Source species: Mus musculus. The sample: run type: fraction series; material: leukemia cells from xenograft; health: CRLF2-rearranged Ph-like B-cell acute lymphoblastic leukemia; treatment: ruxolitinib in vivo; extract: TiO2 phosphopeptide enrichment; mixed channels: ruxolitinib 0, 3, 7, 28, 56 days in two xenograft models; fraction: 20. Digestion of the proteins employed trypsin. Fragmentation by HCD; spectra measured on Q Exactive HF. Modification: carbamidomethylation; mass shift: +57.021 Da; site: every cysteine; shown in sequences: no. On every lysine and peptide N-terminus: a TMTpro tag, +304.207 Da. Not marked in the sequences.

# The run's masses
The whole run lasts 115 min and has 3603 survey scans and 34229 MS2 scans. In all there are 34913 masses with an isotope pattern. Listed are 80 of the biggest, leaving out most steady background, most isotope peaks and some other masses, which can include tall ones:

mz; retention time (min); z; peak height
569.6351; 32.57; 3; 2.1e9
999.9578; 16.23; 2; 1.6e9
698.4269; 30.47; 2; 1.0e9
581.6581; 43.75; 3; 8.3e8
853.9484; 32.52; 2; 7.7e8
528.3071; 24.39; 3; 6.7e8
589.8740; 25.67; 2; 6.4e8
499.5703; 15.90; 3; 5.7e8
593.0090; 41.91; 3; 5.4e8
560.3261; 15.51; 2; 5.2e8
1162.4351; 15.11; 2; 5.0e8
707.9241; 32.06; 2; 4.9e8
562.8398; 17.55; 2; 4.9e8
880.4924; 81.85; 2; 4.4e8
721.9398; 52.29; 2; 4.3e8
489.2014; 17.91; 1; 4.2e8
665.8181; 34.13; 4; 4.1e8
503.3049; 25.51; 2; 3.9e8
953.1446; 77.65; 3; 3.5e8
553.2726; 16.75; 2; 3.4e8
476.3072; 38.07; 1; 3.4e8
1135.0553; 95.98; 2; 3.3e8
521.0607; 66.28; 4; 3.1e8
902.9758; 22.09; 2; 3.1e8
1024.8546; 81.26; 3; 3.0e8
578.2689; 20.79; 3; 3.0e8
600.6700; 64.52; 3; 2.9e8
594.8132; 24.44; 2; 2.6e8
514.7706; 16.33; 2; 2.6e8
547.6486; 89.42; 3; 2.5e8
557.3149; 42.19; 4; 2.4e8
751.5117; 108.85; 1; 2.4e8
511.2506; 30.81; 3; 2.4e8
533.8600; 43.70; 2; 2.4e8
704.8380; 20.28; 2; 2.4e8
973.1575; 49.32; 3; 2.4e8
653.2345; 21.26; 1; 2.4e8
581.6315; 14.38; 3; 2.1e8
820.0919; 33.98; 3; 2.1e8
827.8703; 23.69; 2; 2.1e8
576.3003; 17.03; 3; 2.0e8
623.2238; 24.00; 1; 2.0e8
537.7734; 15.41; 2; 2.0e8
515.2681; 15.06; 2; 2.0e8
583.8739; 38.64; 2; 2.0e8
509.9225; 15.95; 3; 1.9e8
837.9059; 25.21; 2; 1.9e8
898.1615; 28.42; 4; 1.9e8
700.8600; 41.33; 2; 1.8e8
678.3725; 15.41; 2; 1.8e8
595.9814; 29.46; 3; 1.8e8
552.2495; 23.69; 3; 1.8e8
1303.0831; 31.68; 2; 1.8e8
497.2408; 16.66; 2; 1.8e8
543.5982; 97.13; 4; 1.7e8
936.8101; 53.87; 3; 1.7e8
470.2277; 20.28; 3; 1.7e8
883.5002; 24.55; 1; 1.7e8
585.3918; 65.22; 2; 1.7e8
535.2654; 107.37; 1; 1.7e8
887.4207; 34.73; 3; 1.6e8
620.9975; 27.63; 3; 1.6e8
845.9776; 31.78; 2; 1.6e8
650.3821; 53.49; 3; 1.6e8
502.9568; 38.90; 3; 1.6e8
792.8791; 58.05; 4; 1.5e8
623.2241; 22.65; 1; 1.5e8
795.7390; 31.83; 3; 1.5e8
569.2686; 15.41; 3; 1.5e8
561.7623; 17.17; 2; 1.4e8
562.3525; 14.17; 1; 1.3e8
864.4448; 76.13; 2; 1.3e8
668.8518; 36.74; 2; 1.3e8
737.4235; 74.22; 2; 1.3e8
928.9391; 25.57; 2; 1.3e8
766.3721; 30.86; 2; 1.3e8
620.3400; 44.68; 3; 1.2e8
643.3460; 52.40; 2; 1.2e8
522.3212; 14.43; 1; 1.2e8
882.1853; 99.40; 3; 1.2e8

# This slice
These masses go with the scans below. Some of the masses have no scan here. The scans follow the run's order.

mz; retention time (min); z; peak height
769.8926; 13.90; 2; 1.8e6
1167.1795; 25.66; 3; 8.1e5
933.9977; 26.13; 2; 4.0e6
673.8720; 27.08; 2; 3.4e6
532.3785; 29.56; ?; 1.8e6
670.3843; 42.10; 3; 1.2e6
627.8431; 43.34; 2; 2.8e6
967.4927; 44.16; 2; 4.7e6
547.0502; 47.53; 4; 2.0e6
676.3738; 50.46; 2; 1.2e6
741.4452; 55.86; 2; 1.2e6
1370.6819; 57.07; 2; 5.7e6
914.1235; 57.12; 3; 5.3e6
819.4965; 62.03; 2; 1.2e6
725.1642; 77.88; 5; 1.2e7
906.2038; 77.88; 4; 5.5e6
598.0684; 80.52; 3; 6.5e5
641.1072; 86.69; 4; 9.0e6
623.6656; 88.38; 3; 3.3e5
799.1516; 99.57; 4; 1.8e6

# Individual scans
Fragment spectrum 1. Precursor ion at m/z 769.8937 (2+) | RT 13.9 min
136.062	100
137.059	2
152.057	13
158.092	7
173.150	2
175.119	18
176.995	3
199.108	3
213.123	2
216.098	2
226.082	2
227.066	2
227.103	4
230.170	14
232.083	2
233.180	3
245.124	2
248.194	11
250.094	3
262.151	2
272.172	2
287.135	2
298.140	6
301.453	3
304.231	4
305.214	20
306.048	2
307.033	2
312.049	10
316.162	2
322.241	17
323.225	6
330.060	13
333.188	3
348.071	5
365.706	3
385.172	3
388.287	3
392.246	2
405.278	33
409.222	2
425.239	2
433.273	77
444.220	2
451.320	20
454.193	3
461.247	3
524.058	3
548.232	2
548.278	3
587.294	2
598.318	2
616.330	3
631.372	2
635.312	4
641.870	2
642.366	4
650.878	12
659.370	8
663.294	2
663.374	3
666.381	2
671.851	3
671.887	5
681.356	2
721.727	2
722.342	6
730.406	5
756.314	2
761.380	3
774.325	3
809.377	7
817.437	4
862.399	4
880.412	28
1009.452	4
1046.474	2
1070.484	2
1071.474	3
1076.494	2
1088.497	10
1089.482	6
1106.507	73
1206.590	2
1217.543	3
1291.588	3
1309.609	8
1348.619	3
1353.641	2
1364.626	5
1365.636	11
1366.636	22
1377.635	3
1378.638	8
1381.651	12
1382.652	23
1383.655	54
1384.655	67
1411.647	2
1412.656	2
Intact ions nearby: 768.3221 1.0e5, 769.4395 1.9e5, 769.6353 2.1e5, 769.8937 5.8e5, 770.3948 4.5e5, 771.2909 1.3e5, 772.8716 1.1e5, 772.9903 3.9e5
Ion assignments: 175.119 y1 +R, 262.151 y2 +S, 333.188 y3 +A, 461.247 y4 +Q, 548.278 y5 +S, 635.312 y6 +S, 722.342 y7 +S, 809.377 y8 +S, 880.412 y9 +A, 1009.452 y10 +E, 1106.507 y11 +P, 433.273 b1 +Q, 659.370 b3 +PE, 730.406 b4 +A, 817.437 b5 +S, 1206.590 b9, 158.092 y1-NH3, 245.124 y2-NH3, 316.162 y3-NH3, 444.220 y4-NH3, 862.399 y9-H2O, 1088.497 y11-H2O, 1089.482 y11-NH3, 405.278 a1, 631.372 a3, 761.380 prec-NH3++, 287.135 int(SQA), 298.140 int(PEA), 385.172 int(PEAS), 305.214 cleaved tag
Best candidate: QPEASSSSQASR - 99%

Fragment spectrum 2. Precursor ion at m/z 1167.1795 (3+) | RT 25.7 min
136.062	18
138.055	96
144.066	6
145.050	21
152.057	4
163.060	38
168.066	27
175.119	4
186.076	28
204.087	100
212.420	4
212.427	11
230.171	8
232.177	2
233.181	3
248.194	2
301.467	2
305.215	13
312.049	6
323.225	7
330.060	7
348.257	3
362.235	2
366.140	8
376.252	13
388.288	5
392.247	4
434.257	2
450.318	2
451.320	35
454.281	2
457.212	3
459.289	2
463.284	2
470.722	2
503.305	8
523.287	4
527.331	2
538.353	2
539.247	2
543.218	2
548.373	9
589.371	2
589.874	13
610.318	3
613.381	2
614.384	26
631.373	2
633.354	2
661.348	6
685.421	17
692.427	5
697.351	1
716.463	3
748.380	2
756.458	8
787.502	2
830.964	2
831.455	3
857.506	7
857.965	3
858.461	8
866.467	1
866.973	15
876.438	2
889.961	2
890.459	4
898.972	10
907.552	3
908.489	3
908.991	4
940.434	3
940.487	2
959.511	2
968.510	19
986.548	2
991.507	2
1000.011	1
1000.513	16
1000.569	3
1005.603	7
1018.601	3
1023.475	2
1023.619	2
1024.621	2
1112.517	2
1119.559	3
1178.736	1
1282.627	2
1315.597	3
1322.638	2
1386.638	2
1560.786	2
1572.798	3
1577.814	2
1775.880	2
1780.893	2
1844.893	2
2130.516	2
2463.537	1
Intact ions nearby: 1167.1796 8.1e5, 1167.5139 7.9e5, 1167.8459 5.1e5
Ion assignments: 451.320 y1 +K, 614.384 y2 +Y, 685.421 y3 +A, 756.458 y4 +A, 857.506 y5 +T, 986.548 y6 +E, 376.252 b1 +A, 523.287 b2 +M(+15.99), 610.318 b3 +S, 697.351 b4 +S, 940.434 b6 +NE, 1112.517 b8 +TA, 459.289 b2-CH4SO, 633.354 b4-CH4SO, 876.438 b6-CH4SO, 1023.475 b7-H2O, 1119.559 b9-CH4SO, 1282.627 b10-CH4SO, 348.257 a1, 138.055 HexNAc fragment, 144.066 HexNAc fragment, 168.066 HexNAc-2H2O, 186.076 HexNAc-H2O, 204.087 HexNAc, 366.140 HexHexNAc, 898.972 Y0++, 1000.513 Y1++, 305.215 cleaved tag
Best candidate: AM(+15.99)SSN(+1702.58)ETAAYK - 90%

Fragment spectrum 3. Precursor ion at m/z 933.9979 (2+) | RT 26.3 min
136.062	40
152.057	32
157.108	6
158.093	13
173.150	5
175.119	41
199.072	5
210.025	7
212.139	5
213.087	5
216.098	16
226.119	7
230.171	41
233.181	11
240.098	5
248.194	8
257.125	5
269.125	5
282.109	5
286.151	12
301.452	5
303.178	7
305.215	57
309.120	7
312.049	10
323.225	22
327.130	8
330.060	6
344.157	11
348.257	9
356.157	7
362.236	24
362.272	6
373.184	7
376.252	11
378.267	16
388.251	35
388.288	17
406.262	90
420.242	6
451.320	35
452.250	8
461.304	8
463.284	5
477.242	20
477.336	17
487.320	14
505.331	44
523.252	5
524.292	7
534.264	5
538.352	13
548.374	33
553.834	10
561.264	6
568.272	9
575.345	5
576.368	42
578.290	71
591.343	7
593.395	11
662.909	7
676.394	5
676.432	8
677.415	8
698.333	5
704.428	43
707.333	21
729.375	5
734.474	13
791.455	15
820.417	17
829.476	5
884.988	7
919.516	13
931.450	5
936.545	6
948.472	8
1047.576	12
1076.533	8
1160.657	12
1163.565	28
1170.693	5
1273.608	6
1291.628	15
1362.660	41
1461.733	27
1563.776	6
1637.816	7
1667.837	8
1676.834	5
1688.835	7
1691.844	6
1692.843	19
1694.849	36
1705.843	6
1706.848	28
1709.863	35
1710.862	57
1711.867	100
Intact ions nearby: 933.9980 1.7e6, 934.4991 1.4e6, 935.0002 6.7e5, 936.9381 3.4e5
Ion assignments: 175.119 y1 +R, 303.178 y2 +Q, 477.242 y4 +SS, 578.290 y5 +T, 707.333 y6 +E, 820.417 y7 +L, 948.472 y8 +Q, 1076.533 y9 +Q, 1163.565 y10 +S, 1291.628 y11 +Q, 1362.660 y12 +A, 1461.733 y13 +V, 406.262 b1 +T, 505.331 b2 +V, 576.368 b3 +A, 704.428 b4 +Q, 791.455 b5 +S, 919.516 b6 +Q, 1047.576 b7 +Q, 1160.657 b8 +L, 157.108 y1-H2O, 158.093 y1-NH3, 286.151 y2-NH3, 373.184 y3-NH3, 561.264 y5-NH3, 931.450 y8-NH3, 1273.608 y11-H2O, 487.320 b2-H2O, 378.267 a1, 477.336 a2, 548.374 a3, 676.432 a4, 216.098 int(QS), 257.125 int(QQ), 344.157 int(QSQ), 305.215 cleaved tag
Best candidate: TVAQSQQLETSSQR - 99%

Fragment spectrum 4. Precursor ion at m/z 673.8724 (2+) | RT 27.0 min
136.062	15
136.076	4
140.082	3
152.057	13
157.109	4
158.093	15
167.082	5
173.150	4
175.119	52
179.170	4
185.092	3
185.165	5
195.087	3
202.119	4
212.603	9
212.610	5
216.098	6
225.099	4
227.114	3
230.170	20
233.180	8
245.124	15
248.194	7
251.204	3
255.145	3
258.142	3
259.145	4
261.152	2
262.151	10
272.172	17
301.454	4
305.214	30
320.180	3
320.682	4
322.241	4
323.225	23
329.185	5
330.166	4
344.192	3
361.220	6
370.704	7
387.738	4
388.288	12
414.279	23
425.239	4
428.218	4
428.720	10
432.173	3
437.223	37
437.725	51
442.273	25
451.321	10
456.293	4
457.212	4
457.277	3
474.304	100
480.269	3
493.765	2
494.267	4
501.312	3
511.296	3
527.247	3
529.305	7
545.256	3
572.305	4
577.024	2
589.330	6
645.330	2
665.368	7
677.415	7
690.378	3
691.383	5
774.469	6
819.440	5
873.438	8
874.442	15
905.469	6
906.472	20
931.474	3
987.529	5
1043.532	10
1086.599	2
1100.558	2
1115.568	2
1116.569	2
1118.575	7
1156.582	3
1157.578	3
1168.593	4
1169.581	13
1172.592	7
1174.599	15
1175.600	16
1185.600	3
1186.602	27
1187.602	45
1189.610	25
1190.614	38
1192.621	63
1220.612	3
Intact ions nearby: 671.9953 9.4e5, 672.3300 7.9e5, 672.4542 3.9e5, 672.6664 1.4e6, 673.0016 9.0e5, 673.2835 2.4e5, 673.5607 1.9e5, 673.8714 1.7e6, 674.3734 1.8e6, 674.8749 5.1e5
Ion assignments: 175.119 y1 +R, 262.151 y2 +S, 361.220 y3 +V, 474.304 y4 +L, 589.330 y5 +D, 690.378 y6 +T, 905.469 y8 +SQ, 442.273 b1 +H, 529.305 b2 +S, 873.438 b5 +QTD, 437.223 b5++, 493.765 b6++ +L, 157.109 y1-H2O, 158.093 y1-NH3, 245.124 y2-NH3, 344.192 y3-NH3, 456.293 y4-H2O, 457.277 y4-NH3, 572.305 y5-NH3, 511.296 b2-H2O, 370.704 b4-H2O++, 428.218 b5-H2O++, 414.279 a1, 501.312 a2, 330.166 int(TDL), 432.173 int(SQTD), 305.214 cleaved tag
Best candidate: HSQTDLVSR - 99%

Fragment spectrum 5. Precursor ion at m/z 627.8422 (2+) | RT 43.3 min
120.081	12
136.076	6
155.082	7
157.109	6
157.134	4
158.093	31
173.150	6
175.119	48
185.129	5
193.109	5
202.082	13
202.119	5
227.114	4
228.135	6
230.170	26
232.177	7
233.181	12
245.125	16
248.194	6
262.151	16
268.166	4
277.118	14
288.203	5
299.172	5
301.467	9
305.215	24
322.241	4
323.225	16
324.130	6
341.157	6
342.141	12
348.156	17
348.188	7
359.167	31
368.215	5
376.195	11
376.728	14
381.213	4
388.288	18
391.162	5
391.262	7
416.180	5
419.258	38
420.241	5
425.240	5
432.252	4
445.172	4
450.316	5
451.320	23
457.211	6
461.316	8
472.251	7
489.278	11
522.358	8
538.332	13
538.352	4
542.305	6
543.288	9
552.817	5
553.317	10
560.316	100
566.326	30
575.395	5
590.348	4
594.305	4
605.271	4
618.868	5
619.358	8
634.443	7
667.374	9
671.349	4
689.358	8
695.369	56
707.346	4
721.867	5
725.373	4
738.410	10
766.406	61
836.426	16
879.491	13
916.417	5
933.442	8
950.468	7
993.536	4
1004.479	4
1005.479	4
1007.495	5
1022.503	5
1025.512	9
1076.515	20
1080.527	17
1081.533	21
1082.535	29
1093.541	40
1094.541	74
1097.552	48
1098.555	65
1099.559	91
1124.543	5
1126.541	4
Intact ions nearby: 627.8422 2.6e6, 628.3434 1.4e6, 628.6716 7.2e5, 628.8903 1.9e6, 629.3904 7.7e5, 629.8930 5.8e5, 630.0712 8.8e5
Ion assignments: 175.119 y1 +R, 262.151 y2 +S, 376.195 y3 +N, 489.278 y4 +L, 560.316 y5 +A, 689.358 y6 +E, 836.426 y7 +F, 419.258 b1 +N, 566.326 b2 +F, 695.369 b3 +E, 766.406 b4 +A, 879.491 b5 +L, 993.536 b6 +N, 157.109 y1-H2O, 158.093 y1-NH3, 245.125 y2-NH3, 359.167 y3-NH3, 472.251 y4-NH3, 542.305 y5-H2O, 543.288 y5-NH3, 671.349 y6-H2O, 391.262 a1, 538.332 a2, 667.374 a3, 738.410 a4, 299.172 int(ALN), 348.156 int(FEA), 120.081 imm(F), 305.215 cleaved tag
Best candidate: NFEALNSR - 99%

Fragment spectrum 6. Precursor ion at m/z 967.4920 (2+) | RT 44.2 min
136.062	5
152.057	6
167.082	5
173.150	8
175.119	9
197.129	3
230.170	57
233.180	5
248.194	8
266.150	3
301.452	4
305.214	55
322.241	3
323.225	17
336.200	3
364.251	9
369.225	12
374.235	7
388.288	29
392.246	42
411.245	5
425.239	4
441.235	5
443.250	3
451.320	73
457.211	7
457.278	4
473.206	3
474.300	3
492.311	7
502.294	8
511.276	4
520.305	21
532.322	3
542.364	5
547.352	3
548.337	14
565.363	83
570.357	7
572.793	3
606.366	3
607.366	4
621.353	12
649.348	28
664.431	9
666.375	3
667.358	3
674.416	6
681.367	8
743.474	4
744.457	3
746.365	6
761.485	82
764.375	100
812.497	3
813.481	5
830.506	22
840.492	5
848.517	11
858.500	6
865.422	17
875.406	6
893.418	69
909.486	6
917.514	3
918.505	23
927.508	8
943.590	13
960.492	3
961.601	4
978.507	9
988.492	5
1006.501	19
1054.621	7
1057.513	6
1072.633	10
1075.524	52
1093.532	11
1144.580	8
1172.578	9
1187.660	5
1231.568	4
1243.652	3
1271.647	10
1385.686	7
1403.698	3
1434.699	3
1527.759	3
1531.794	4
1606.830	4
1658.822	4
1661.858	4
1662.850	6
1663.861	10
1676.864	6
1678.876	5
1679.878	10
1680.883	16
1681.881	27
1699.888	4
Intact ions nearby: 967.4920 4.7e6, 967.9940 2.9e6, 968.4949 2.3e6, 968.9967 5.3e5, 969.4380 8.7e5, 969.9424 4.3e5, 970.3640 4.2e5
Ion assignments: 451.320 y1 +K, 565.363 y2 +N, 664.431 y3 +V, 761.485 y4 +P, 392.246 b1 +S, 520.305 b2 +Q, 649.348 b3 +E, 764.375 b4 +D, 893.418 b5 +E, 1006.501 b6 +I, 547.352 y2-H2O, 548.337 y2-NH3, 743.474 y4-H2O, 744.457 y4-NH3, 830.506 y5-H3PO4, 943.590 y6-H3PO4, 1072.633 y7-H3PO4, 1187.660 y8-H3PO4, 502.294 b2-H2O, 746.365 b4-H2O, 875.406 b5-H2O, 988.492 b6-H2O, 1075.524 b7-H3PO4, 1172.578 b8-H3PO4, 1271.647 b9-H3PO4, 1385.686 b10-H3PO4, 364.251 a1, 492.311 a2, 621.353 a3, 865.422 a5, 978.507 a6, 918.505 prec-H3PO4++, 197.129 int(PV), 305.214 cleaved tag
Best candidate: SQEDEIS(+79.97)PVNK - 99%

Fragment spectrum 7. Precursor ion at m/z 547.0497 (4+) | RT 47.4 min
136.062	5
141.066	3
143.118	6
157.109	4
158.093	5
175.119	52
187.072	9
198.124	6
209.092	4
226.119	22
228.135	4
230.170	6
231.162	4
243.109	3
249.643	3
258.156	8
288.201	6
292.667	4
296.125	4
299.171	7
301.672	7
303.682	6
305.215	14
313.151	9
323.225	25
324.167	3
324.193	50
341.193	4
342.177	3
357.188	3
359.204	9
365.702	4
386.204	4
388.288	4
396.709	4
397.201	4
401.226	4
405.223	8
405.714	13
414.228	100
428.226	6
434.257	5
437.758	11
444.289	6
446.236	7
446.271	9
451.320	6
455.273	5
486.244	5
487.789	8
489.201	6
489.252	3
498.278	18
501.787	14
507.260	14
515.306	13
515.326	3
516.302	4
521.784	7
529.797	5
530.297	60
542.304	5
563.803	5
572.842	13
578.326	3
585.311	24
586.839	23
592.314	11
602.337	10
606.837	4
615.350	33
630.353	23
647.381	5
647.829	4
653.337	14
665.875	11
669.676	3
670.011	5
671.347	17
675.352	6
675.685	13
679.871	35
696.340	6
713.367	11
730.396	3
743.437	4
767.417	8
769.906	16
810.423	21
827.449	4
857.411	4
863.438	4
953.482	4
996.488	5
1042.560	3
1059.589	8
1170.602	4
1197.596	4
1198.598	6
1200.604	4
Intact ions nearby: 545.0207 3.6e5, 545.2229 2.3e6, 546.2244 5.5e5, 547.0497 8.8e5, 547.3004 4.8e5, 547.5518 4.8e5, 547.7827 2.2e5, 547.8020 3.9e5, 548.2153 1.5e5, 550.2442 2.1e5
Ion assignments: 175.119 y1 +R, 515.306 y4 +PSR, 258.156 y4++, 602.337 y5 +S, 301.672 y5++, 730.396 y6 +Q, 365.702 y6++, 827.449 y7 +P, 414.228 y7++, 507.260 y9++ +GE, 563.803 y10++ +I, 592.314 y11++ +G, 713.367 y13++ +NQ, 769.906 y14++ +L, 231.162 b1++ +R, 647.381 b3 +AD, 324.193 b3++, 437.758 b5++ +LN, 501.787 b6++ +Q, 1059.589 b7 +G, 530.297 b7++, 586.839 b8++ +I, 615.350 b9++ +G, 679.871 b10++ +E, 157.109 y1-H2O, 158.093 y1-NH3, 401.226 y3-NH3, 498.278 y4-NH3, 249.643 y4-NH3++, 585.311 y5-NH3, 292.667 y5-H2O++, 357.188 y6-NH3++, 810.423 y7-NH3, 405.223 y7-H2O++, 405.714 y7-NH3++, 996.488 y9-NH3, 647.829 y12-NH3++, 515.326 b2-NH3, 630.353 b3-NH3, 743.437 b4-NH3, 1042.560 b7-NH3, 521.784 b7-NH3++, 578.326 b8-NH3++, 606.837 b9-NH3++, 187.072 int(AD), 198.124 int(PQ-CO), 226.119 int(PQ), 228.135 int(LN), 243.109 int(NQ), 299.171 int(QGI), 313.151 int(PQS), 341.193 int(PSR), 428.226 int(SPSR), 653.337 int(PQSPSR), 305.215 cleaved tag
Best candidate: RADLNQGIGEPQSPSRR - 99%

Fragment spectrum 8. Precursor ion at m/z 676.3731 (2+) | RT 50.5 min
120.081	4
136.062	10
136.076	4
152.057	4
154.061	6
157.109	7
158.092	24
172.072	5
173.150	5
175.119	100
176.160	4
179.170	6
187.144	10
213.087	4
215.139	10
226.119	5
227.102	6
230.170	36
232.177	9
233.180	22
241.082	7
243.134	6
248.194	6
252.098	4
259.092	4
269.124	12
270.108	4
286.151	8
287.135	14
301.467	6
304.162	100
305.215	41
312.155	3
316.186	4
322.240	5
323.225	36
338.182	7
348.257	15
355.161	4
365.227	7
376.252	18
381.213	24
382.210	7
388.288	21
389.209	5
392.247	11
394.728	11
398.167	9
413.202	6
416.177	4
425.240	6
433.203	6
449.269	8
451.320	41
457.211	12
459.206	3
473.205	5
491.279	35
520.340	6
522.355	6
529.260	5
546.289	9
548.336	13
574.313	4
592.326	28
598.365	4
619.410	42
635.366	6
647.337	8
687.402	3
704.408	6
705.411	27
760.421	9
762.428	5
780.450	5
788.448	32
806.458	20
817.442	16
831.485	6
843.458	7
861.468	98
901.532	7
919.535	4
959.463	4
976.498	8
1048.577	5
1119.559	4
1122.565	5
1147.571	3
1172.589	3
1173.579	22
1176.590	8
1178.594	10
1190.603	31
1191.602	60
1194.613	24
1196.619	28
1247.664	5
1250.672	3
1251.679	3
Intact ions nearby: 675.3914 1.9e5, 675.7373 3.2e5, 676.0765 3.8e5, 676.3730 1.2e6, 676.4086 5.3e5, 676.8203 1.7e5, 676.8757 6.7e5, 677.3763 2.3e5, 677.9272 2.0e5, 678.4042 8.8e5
Ion assignments: 175.119 y1 +R, 304.162 y2 +E, 433.203 y3 +E, 546.289 y4 +L, 647.337 y5 +T, 760.421 y6 +L, 861.468 y7 +T, 976.498 y8 +D, 376.252 b1 +A, 491.279 b2 +D, 592.326 b3 +T, 705.411 b4 +L, 806.458 b5 +T, 919.535 b6 +L, 1048.577 b7 +E, 157.109 y1-H2O, 158.092 y1-NH3, 286.151 y2-H2O, 287.135 y2-NH3, 416.177 y3-NH3, 529.260 y4-NH3, 843.458 y7-H2O, 959.463 y8-NH3, 574.313 b3-H2O, 687.402 b4-H2O, 788.448 b5-H2O, 901.532 b6-H2O, 348.257 a1, 187.144 int(TL-CO), 215.139 int(TL), 241.082 int(EE-H2O), 243.134 int(LE), 259.092 int(EE), 316.186 int(TLT), 305.215 cleaved tag
Best candidate: ADTLTLEER - 99%

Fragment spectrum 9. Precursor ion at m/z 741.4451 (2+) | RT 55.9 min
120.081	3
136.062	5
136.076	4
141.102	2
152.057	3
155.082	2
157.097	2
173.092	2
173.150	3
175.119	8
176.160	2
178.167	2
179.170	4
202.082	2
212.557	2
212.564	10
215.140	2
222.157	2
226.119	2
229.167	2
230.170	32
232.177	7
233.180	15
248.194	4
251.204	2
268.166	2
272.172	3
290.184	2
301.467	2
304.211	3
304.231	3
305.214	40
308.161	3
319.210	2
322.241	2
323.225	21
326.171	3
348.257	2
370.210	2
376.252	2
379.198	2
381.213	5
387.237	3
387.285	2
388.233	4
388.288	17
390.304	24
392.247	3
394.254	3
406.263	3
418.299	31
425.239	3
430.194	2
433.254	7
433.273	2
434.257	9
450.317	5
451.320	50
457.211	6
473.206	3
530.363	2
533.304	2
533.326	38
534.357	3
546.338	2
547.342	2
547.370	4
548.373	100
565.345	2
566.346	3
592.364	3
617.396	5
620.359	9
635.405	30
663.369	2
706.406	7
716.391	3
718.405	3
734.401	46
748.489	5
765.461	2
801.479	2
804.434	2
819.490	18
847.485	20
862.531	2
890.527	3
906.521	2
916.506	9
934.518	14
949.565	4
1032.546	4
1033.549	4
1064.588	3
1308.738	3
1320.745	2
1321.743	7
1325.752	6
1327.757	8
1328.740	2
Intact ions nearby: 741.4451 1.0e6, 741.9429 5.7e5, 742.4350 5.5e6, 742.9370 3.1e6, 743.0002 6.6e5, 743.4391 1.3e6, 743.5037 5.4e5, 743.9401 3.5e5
Ion assignments: 451.320 y1 +K, 548.373 y2 +P, 635.405 y3 +S, 862.531 y5 +QV, 949.565 y6 +S, 1064.588 y7 +D, 418.299 b1 +L, 533.326 b2 +D, 620.359 b3 +S, 847.485 b5 +QV, 934.518 b6 +S, 530.363 y2-H2O, 617.396 y3-H2O, 916.506 b6-H2O, 390.304 a1, 592.364 a3, 819.490 a5, 906.521 a6, 430.194 int(DSQV), 305.214 cleaved tag
Best candidate: LDSQVSPK - 99%

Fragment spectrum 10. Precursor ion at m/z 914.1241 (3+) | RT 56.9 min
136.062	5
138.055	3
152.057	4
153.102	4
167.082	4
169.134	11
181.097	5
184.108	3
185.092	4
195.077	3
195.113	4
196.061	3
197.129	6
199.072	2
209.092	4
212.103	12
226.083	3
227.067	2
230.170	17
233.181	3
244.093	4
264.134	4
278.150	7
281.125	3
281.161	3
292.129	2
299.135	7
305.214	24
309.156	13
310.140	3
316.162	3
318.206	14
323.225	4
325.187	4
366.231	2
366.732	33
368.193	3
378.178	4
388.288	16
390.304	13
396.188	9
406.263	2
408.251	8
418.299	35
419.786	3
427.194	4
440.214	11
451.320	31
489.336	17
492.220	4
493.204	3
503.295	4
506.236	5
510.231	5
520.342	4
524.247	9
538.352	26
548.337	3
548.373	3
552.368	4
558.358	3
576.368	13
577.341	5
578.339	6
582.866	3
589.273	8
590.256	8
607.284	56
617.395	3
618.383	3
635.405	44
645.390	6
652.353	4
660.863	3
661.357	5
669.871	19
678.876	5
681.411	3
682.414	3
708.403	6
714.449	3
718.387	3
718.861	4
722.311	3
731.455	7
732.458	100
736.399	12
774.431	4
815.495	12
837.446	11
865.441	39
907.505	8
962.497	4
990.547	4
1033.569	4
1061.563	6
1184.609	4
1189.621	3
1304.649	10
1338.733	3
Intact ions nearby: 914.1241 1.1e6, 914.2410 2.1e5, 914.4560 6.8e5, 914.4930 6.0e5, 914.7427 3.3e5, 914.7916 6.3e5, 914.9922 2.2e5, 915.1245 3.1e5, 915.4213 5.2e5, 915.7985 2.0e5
Ion assignments: 451.320 y1 +K, 538.352 y2 +S, 635.405 y3 +P, 318.206 y3++, 732.458 y4 +P, 366.732 y4++, 718.861 y10++, 418.299 b1 +I, 489.336 b2 +A, 576.368 b3 +S, 736.399 b4 +C, 865.441 b5 +E, 962.497 b6 +P, 1061.563 b7 +V, 1189.621 b8 +Q, 1304.649 b9 +D, 520.342 y2-H2O, 617.395 y3-H2O, 618.383 y3-NH3, 714.449 y4-H2O, 815.495 y5-H3PO4, 408.251 y5-H3PO4++, 1338.733 y10-H3PO4, 669.871 y10-H3PO4++, 558.358 b3-H2O, 718.387 b4-H2O, 390.304 a1, 548.373 a3, 708.403 a4, 837.446 a5, 1033.569 a7, 167.082 int(PS-H2O), 169.134 int(PV-CO), 184.108 int(PN-CO), 185.092 int(PS), 195.113 int(PP), 197.129 int(PV), 212.103 int(PN), 244.093 int(QD), 281.125 int(PNS-H2O), 299.135 int(PNS), 309.156 int(PPN), 310.140 int(DPP), 325.187 int(PVQ), 396.188 int(PPNS), 427.194 int(PNSQ), 440.214 int(PVQD), 524.247 int(PPNSQ), 305.214 cleaved tag
Best candidate: IASCEPVQDPPNSQT(+79.97)PPSK - 98%

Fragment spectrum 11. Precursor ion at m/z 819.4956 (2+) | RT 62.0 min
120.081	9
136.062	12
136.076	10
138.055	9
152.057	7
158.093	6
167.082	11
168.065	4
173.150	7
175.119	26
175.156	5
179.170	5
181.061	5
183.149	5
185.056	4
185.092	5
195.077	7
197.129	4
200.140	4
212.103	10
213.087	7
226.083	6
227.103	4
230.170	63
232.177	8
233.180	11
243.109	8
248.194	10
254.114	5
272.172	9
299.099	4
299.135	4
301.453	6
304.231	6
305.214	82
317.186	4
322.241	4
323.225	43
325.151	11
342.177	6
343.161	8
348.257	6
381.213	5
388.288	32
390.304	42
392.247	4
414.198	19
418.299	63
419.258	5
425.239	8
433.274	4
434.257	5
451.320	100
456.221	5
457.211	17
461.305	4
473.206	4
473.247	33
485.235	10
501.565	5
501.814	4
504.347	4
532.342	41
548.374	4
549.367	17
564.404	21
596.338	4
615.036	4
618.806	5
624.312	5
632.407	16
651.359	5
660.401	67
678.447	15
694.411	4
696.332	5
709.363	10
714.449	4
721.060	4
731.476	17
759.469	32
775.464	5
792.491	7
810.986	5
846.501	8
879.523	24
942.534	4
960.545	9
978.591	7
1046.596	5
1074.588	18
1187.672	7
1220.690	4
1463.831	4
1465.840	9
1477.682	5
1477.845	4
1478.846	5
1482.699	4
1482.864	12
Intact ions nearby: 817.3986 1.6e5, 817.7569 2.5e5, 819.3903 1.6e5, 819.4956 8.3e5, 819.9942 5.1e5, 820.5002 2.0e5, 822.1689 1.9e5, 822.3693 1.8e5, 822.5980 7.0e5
Ion assignments: 451.320 y1 +K, 564.404 y2 +I, 678.447 y3 +N, 792.491 y4 +N, 879.523 y5 +S, 978.591 y6 +V, 1220.690 y8 +NQ, 418.299 b1 +L, 532.342 b2 +N, 660.401 b3 +Q, 759.469 b4 +V, 846.501 b5 +S, 960.545 b6 +N, 1074.588 b7 +N, 1187.672 b8 +I, 775.464 y4-NH3, 942.534 b6-H2O, 390.304 a1, 504.347 a2, 632.407 a3, 731.476 a4, 1046.596 a7, 810.986 prec-NH3++, 342.177 int(NQV), 305.214 cleaved tag
Best candidate: LNQVSNNIK - 99%

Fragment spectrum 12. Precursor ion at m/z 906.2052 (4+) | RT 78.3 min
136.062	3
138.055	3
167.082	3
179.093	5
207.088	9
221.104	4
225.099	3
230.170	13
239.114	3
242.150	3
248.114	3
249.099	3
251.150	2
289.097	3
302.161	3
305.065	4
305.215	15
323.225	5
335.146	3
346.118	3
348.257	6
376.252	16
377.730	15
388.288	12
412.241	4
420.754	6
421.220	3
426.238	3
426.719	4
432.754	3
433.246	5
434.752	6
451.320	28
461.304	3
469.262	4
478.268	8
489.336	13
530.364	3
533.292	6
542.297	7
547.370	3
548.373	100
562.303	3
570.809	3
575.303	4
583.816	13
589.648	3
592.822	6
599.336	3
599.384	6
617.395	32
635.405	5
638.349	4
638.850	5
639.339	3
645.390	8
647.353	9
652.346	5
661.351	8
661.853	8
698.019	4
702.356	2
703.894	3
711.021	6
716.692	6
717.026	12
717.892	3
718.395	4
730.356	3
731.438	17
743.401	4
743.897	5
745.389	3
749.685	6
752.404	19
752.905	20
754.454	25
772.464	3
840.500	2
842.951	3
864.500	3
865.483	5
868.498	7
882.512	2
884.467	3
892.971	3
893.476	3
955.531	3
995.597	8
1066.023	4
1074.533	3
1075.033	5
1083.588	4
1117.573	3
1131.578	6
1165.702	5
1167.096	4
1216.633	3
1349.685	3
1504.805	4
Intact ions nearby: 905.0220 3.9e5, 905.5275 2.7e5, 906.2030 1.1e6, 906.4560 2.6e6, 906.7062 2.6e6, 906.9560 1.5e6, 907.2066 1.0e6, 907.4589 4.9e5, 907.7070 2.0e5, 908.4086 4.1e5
Ion assignments: 451.320 y1 +K, 548.373 y2 +P, 426.719 y4++ +HS(+79.97), 376.252 b1 +A, 489.336 b2 +I, 617.395 b3 +Q, 731.438 b4 +N, 868.498 b5 +H, 434.752 b5++, 955.531 b6 +S, 478.268 b6++, 1083.588 b7 +Q, 542.297 b7++, 592.822 b8++ +T, 661.351 b9++ +H, 717.892 b10++ +L, 530.364 y2-H2O, 754.454 y4-H3PO4, 377.730 y4-H3PO4++, 882.512 y5-H3PO4, 995.597 y6-H3PO4, 1165.702 y8-H3PO4, 599.384 b3-H2O, 426.238 b5-NH3++, 469.262 b6-H2O++, 533.292 b7-H2O++, 583.816 b8-H2O++, 652.346 b9-H2O++, 752.404 b11-H3PO4++, 1074.533 b17-H3PO4++, 348.257 a1, 840.500 a5, 207.088 int(HS-H2O), 221.104 int(TH-H2O), 225.099 int(HS), 239.114 int(TH), 242.150 int(IQ), 251.150 int(HL), 289.097 int(CQ), 305.065 int(HS(+79.97)), 346.118 int(CQG), 305.215 cleaved tag, 661.853 b9++ isotope, 718.395 b10++ isotope, 752.905 b11-H3PO4++ isotope, 1075.033 b17-H3PO4++ isotope
Best candidate: AIQNHSQTHLS(+79.97)PTTCQGIAVLQHS(+79.97)PK - 90%

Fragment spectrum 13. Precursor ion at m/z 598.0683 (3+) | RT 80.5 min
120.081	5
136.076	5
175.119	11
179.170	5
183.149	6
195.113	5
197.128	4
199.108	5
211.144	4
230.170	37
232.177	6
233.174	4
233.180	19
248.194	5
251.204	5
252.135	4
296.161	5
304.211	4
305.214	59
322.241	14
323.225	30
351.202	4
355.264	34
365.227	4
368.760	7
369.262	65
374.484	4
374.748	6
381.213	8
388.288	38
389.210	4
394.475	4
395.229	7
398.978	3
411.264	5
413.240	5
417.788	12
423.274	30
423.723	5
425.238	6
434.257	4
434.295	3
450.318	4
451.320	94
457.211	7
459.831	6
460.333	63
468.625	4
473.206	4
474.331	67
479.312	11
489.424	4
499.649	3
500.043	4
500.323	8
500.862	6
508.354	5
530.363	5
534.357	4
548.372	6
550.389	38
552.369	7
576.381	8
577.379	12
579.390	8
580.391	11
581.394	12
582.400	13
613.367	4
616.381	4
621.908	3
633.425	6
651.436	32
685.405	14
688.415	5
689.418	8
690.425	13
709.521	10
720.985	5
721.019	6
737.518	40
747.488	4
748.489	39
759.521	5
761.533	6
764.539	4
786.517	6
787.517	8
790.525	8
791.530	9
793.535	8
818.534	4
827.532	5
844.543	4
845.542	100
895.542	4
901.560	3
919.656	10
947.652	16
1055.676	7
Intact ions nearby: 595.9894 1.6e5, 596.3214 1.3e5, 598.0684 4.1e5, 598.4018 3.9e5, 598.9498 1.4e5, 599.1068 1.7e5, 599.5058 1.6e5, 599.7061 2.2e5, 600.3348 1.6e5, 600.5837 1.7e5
Ion assignments: 451.320 y1 +K, 550.389 y2 +V, 651.436 y3 +T, 748.489 y4 +P, 374.748 y4++, 845.542 y5 +P, 423.274 y5++, 1055.676 y7 +PL, 737.518 b1 +K, 369.262 b1++, 417.788 b2++ +P, 947.652 b3 +L, 474.331 b3++, 621.908 b6++ +PPT, 434.295 y1-NH3, 633.425 y3-H2O, 827.532 y5-H2O, 709.521 a1, 919.656 a3, 183.149 int(PL-CO), 195.113 int(PP), 199.108 int(PT), 211.144 int(PL), 296.161 int(PPT), 395.229 int(PPTV), 305.214 cleaved tag
Best candidate: KPLPPTVK - 99%

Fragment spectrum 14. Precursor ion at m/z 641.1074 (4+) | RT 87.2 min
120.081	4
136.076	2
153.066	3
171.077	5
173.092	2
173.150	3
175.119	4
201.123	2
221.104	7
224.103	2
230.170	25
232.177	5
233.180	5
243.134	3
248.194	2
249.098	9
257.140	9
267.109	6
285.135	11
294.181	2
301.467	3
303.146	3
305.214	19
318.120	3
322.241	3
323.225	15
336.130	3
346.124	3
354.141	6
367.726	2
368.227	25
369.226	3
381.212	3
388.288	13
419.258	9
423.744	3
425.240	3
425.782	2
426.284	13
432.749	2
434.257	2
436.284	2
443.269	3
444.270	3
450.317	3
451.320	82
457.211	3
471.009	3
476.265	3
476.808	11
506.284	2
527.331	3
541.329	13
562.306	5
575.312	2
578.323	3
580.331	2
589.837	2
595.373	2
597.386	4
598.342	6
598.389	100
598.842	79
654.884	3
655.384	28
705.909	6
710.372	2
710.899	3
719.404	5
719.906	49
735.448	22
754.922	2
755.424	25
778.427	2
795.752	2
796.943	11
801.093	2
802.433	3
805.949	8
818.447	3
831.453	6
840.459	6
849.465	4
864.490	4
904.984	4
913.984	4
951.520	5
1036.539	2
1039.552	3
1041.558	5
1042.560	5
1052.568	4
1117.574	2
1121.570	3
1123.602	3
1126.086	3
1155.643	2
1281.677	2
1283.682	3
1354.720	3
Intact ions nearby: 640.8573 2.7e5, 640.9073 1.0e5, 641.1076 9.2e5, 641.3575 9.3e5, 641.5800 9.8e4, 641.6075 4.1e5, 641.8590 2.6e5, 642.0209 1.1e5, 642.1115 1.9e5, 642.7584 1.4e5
Ion assignments: 451.320 y1 +K, 598.389 y2 +F, 735.448 y3 +H, 368.227 y3++, 864.490 y4 +E, 432.749 y4++, 951.520 y5 +S, 476.265 y5++, 1052.568 y6 +T, 1123.602 y7 +A, 562.306 y7++, 419.258 b1 +N, 426.284 b2++ +K, 476.808 b3++ +T, 541.329 b4++ +E, 598.842 b5++ +D, 655.384 b6++ +L, 719.906 b7++ +E, 755.424 b8++ +A, 805.949 b9++ +T, 849.465 b10++ +S, 913.984 b11++ +E, 423.744 y4-H2O++, 589.837 b5-H2O++, 710.899 b7-H2O++, 796.943 b9-H2O++, 840.459 b10-H2O++, 904.984 b11-H2O++, 173.092 int(AT), 243.134 int(LE), 249.098 int(EH-H2O), 257.140 int(HF-CO), 267.109 int(EH), 285.135 int(HF), 336.130 int(SEH-H2O), 346.124 int(TED), 354.141 int(SEH), 778.427 int(KTED), 120.081 imm(F), 305.214 cleaved tag
Best candidate: NKTEDLEATSEHFK - 99%

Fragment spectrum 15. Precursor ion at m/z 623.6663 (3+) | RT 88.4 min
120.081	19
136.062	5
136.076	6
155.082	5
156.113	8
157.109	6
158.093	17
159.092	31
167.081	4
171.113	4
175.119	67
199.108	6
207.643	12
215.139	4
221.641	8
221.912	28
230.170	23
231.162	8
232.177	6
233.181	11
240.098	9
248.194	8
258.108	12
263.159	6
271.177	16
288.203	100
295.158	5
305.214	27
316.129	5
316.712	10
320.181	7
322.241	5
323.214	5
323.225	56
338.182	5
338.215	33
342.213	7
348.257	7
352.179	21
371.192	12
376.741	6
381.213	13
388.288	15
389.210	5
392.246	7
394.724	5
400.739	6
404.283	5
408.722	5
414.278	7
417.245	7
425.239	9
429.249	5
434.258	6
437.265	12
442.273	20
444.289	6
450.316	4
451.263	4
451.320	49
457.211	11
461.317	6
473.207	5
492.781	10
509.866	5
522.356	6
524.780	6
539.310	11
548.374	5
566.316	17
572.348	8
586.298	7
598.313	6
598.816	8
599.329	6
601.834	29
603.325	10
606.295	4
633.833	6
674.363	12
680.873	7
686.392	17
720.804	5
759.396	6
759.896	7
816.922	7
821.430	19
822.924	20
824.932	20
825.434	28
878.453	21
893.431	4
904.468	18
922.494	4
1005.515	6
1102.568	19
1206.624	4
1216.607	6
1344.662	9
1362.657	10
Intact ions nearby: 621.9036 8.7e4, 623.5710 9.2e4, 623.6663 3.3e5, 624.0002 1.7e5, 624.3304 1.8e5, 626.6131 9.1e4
Ion assignments: 175.119 y1 +R, 288.203 y2 +I, 417.245 y3 +E, 603.325 y4 +W, 674.363 y5 +A, 821.430 y6 +F, 461.317 b1 +R, 231.162 b1++, 400.739 b4++ +QNP, 451.263 b5++ +T, 524.780 b6++ +M(+15.99), 598.313 b7++ +F, 633.833 b8++ +A, 157.109 y1-H2O, 158.093 y1-NH3, 271.177 y2-NH3, 586.298 y4-NH3, 904.468 y7-CH4SO, 1005.515 y8-CH4SO, 1102.568 y9-CH4SO, 1216.607 y10-CH4SO, 1344.662 y11-CH4SO, 572.348 b2-NH3, 686.392 b3-NH3, 120.081 imm(F), 159.092 imm(W), 305.214 cleaved tag, 598.816 b7++ isotope
Best candidate: RQNPTM(+15.99)FAWEIR - 99%

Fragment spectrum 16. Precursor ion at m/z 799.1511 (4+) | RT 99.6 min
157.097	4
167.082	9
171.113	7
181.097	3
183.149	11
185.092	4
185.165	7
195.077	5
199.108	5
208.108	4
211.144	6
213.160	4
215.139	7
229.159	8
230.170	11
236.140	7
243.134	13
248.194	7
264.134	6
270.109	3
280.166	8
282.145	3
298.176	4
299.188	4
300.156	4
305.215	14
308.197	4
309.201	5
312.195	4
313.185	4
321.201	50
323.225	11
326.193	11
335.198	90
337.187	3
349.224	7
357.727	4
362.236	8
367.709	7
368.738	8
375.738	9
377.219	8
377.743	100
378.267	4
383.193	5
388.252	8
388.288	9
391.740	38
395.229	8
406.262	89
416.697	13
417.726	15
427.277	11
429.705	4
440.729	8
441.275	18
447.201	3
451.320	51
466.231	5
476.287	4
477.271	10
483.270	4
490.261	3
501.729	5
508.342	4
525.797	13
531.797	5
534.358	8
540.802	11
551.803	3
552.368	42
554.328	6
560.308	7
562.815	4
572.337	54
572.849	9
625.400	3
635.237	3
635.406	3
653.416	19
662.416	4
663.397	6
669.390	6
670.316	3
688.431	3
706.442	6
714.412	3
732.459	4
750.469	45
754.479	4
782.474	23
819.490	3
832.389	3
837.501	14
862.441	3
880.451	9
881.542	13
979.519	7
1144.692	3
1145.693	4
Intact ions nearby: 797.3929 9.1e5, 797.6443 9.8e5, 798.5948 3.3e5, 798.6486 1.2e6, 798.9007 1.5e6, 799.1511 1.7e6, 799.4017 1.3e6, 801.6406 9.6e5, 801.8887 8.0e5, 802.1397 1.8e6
Ion assignments: no ion series assigned
Best candidate: no peptide assigned

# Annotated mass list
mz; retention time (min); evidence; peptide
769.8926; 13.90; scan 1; QPEASSSSQASR
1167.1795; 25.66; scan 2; AM(+15.99)SSN(+1702.58)ETAAYK
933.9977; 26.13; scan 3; TVAQSQQLETSSQR
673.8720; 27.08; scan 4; HSQTDLVSR
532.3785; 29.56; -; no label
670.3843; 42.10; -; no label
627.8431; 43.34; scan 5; NFEALNSR
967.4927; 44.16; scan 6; SQEDEIS(+79.97)PVNK
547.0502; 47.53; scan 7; RADLNQGIGEPQSPSRR
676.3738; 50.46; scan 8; ADTLTLEER
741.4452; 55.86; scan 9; LDSQVSPK
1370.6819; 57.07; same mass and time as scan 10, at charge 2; IASCEPVQDPPNSQT(+79.97)PPSK
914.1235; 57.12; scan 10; IASCEPVQDPPNSQT(+79.97)PPSK
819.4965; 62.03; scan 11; LNQVSNNIK
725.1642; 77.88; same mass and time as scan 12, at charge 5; AIQNHSQTHLS(+79.97)PTTCQGIAVLQHS(+79.97)PK
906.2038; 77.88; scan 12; AIQNHSQTHLS(+79.97)PTTCQGIAVLQHS(+79.97)PK
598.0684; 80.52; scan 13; KPLPPTVK
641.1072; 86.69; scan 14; NKTEDLEATSEHFK
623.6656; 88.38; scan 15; RQNPTM(+15.99)FAWEIR
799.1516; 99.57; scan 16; no label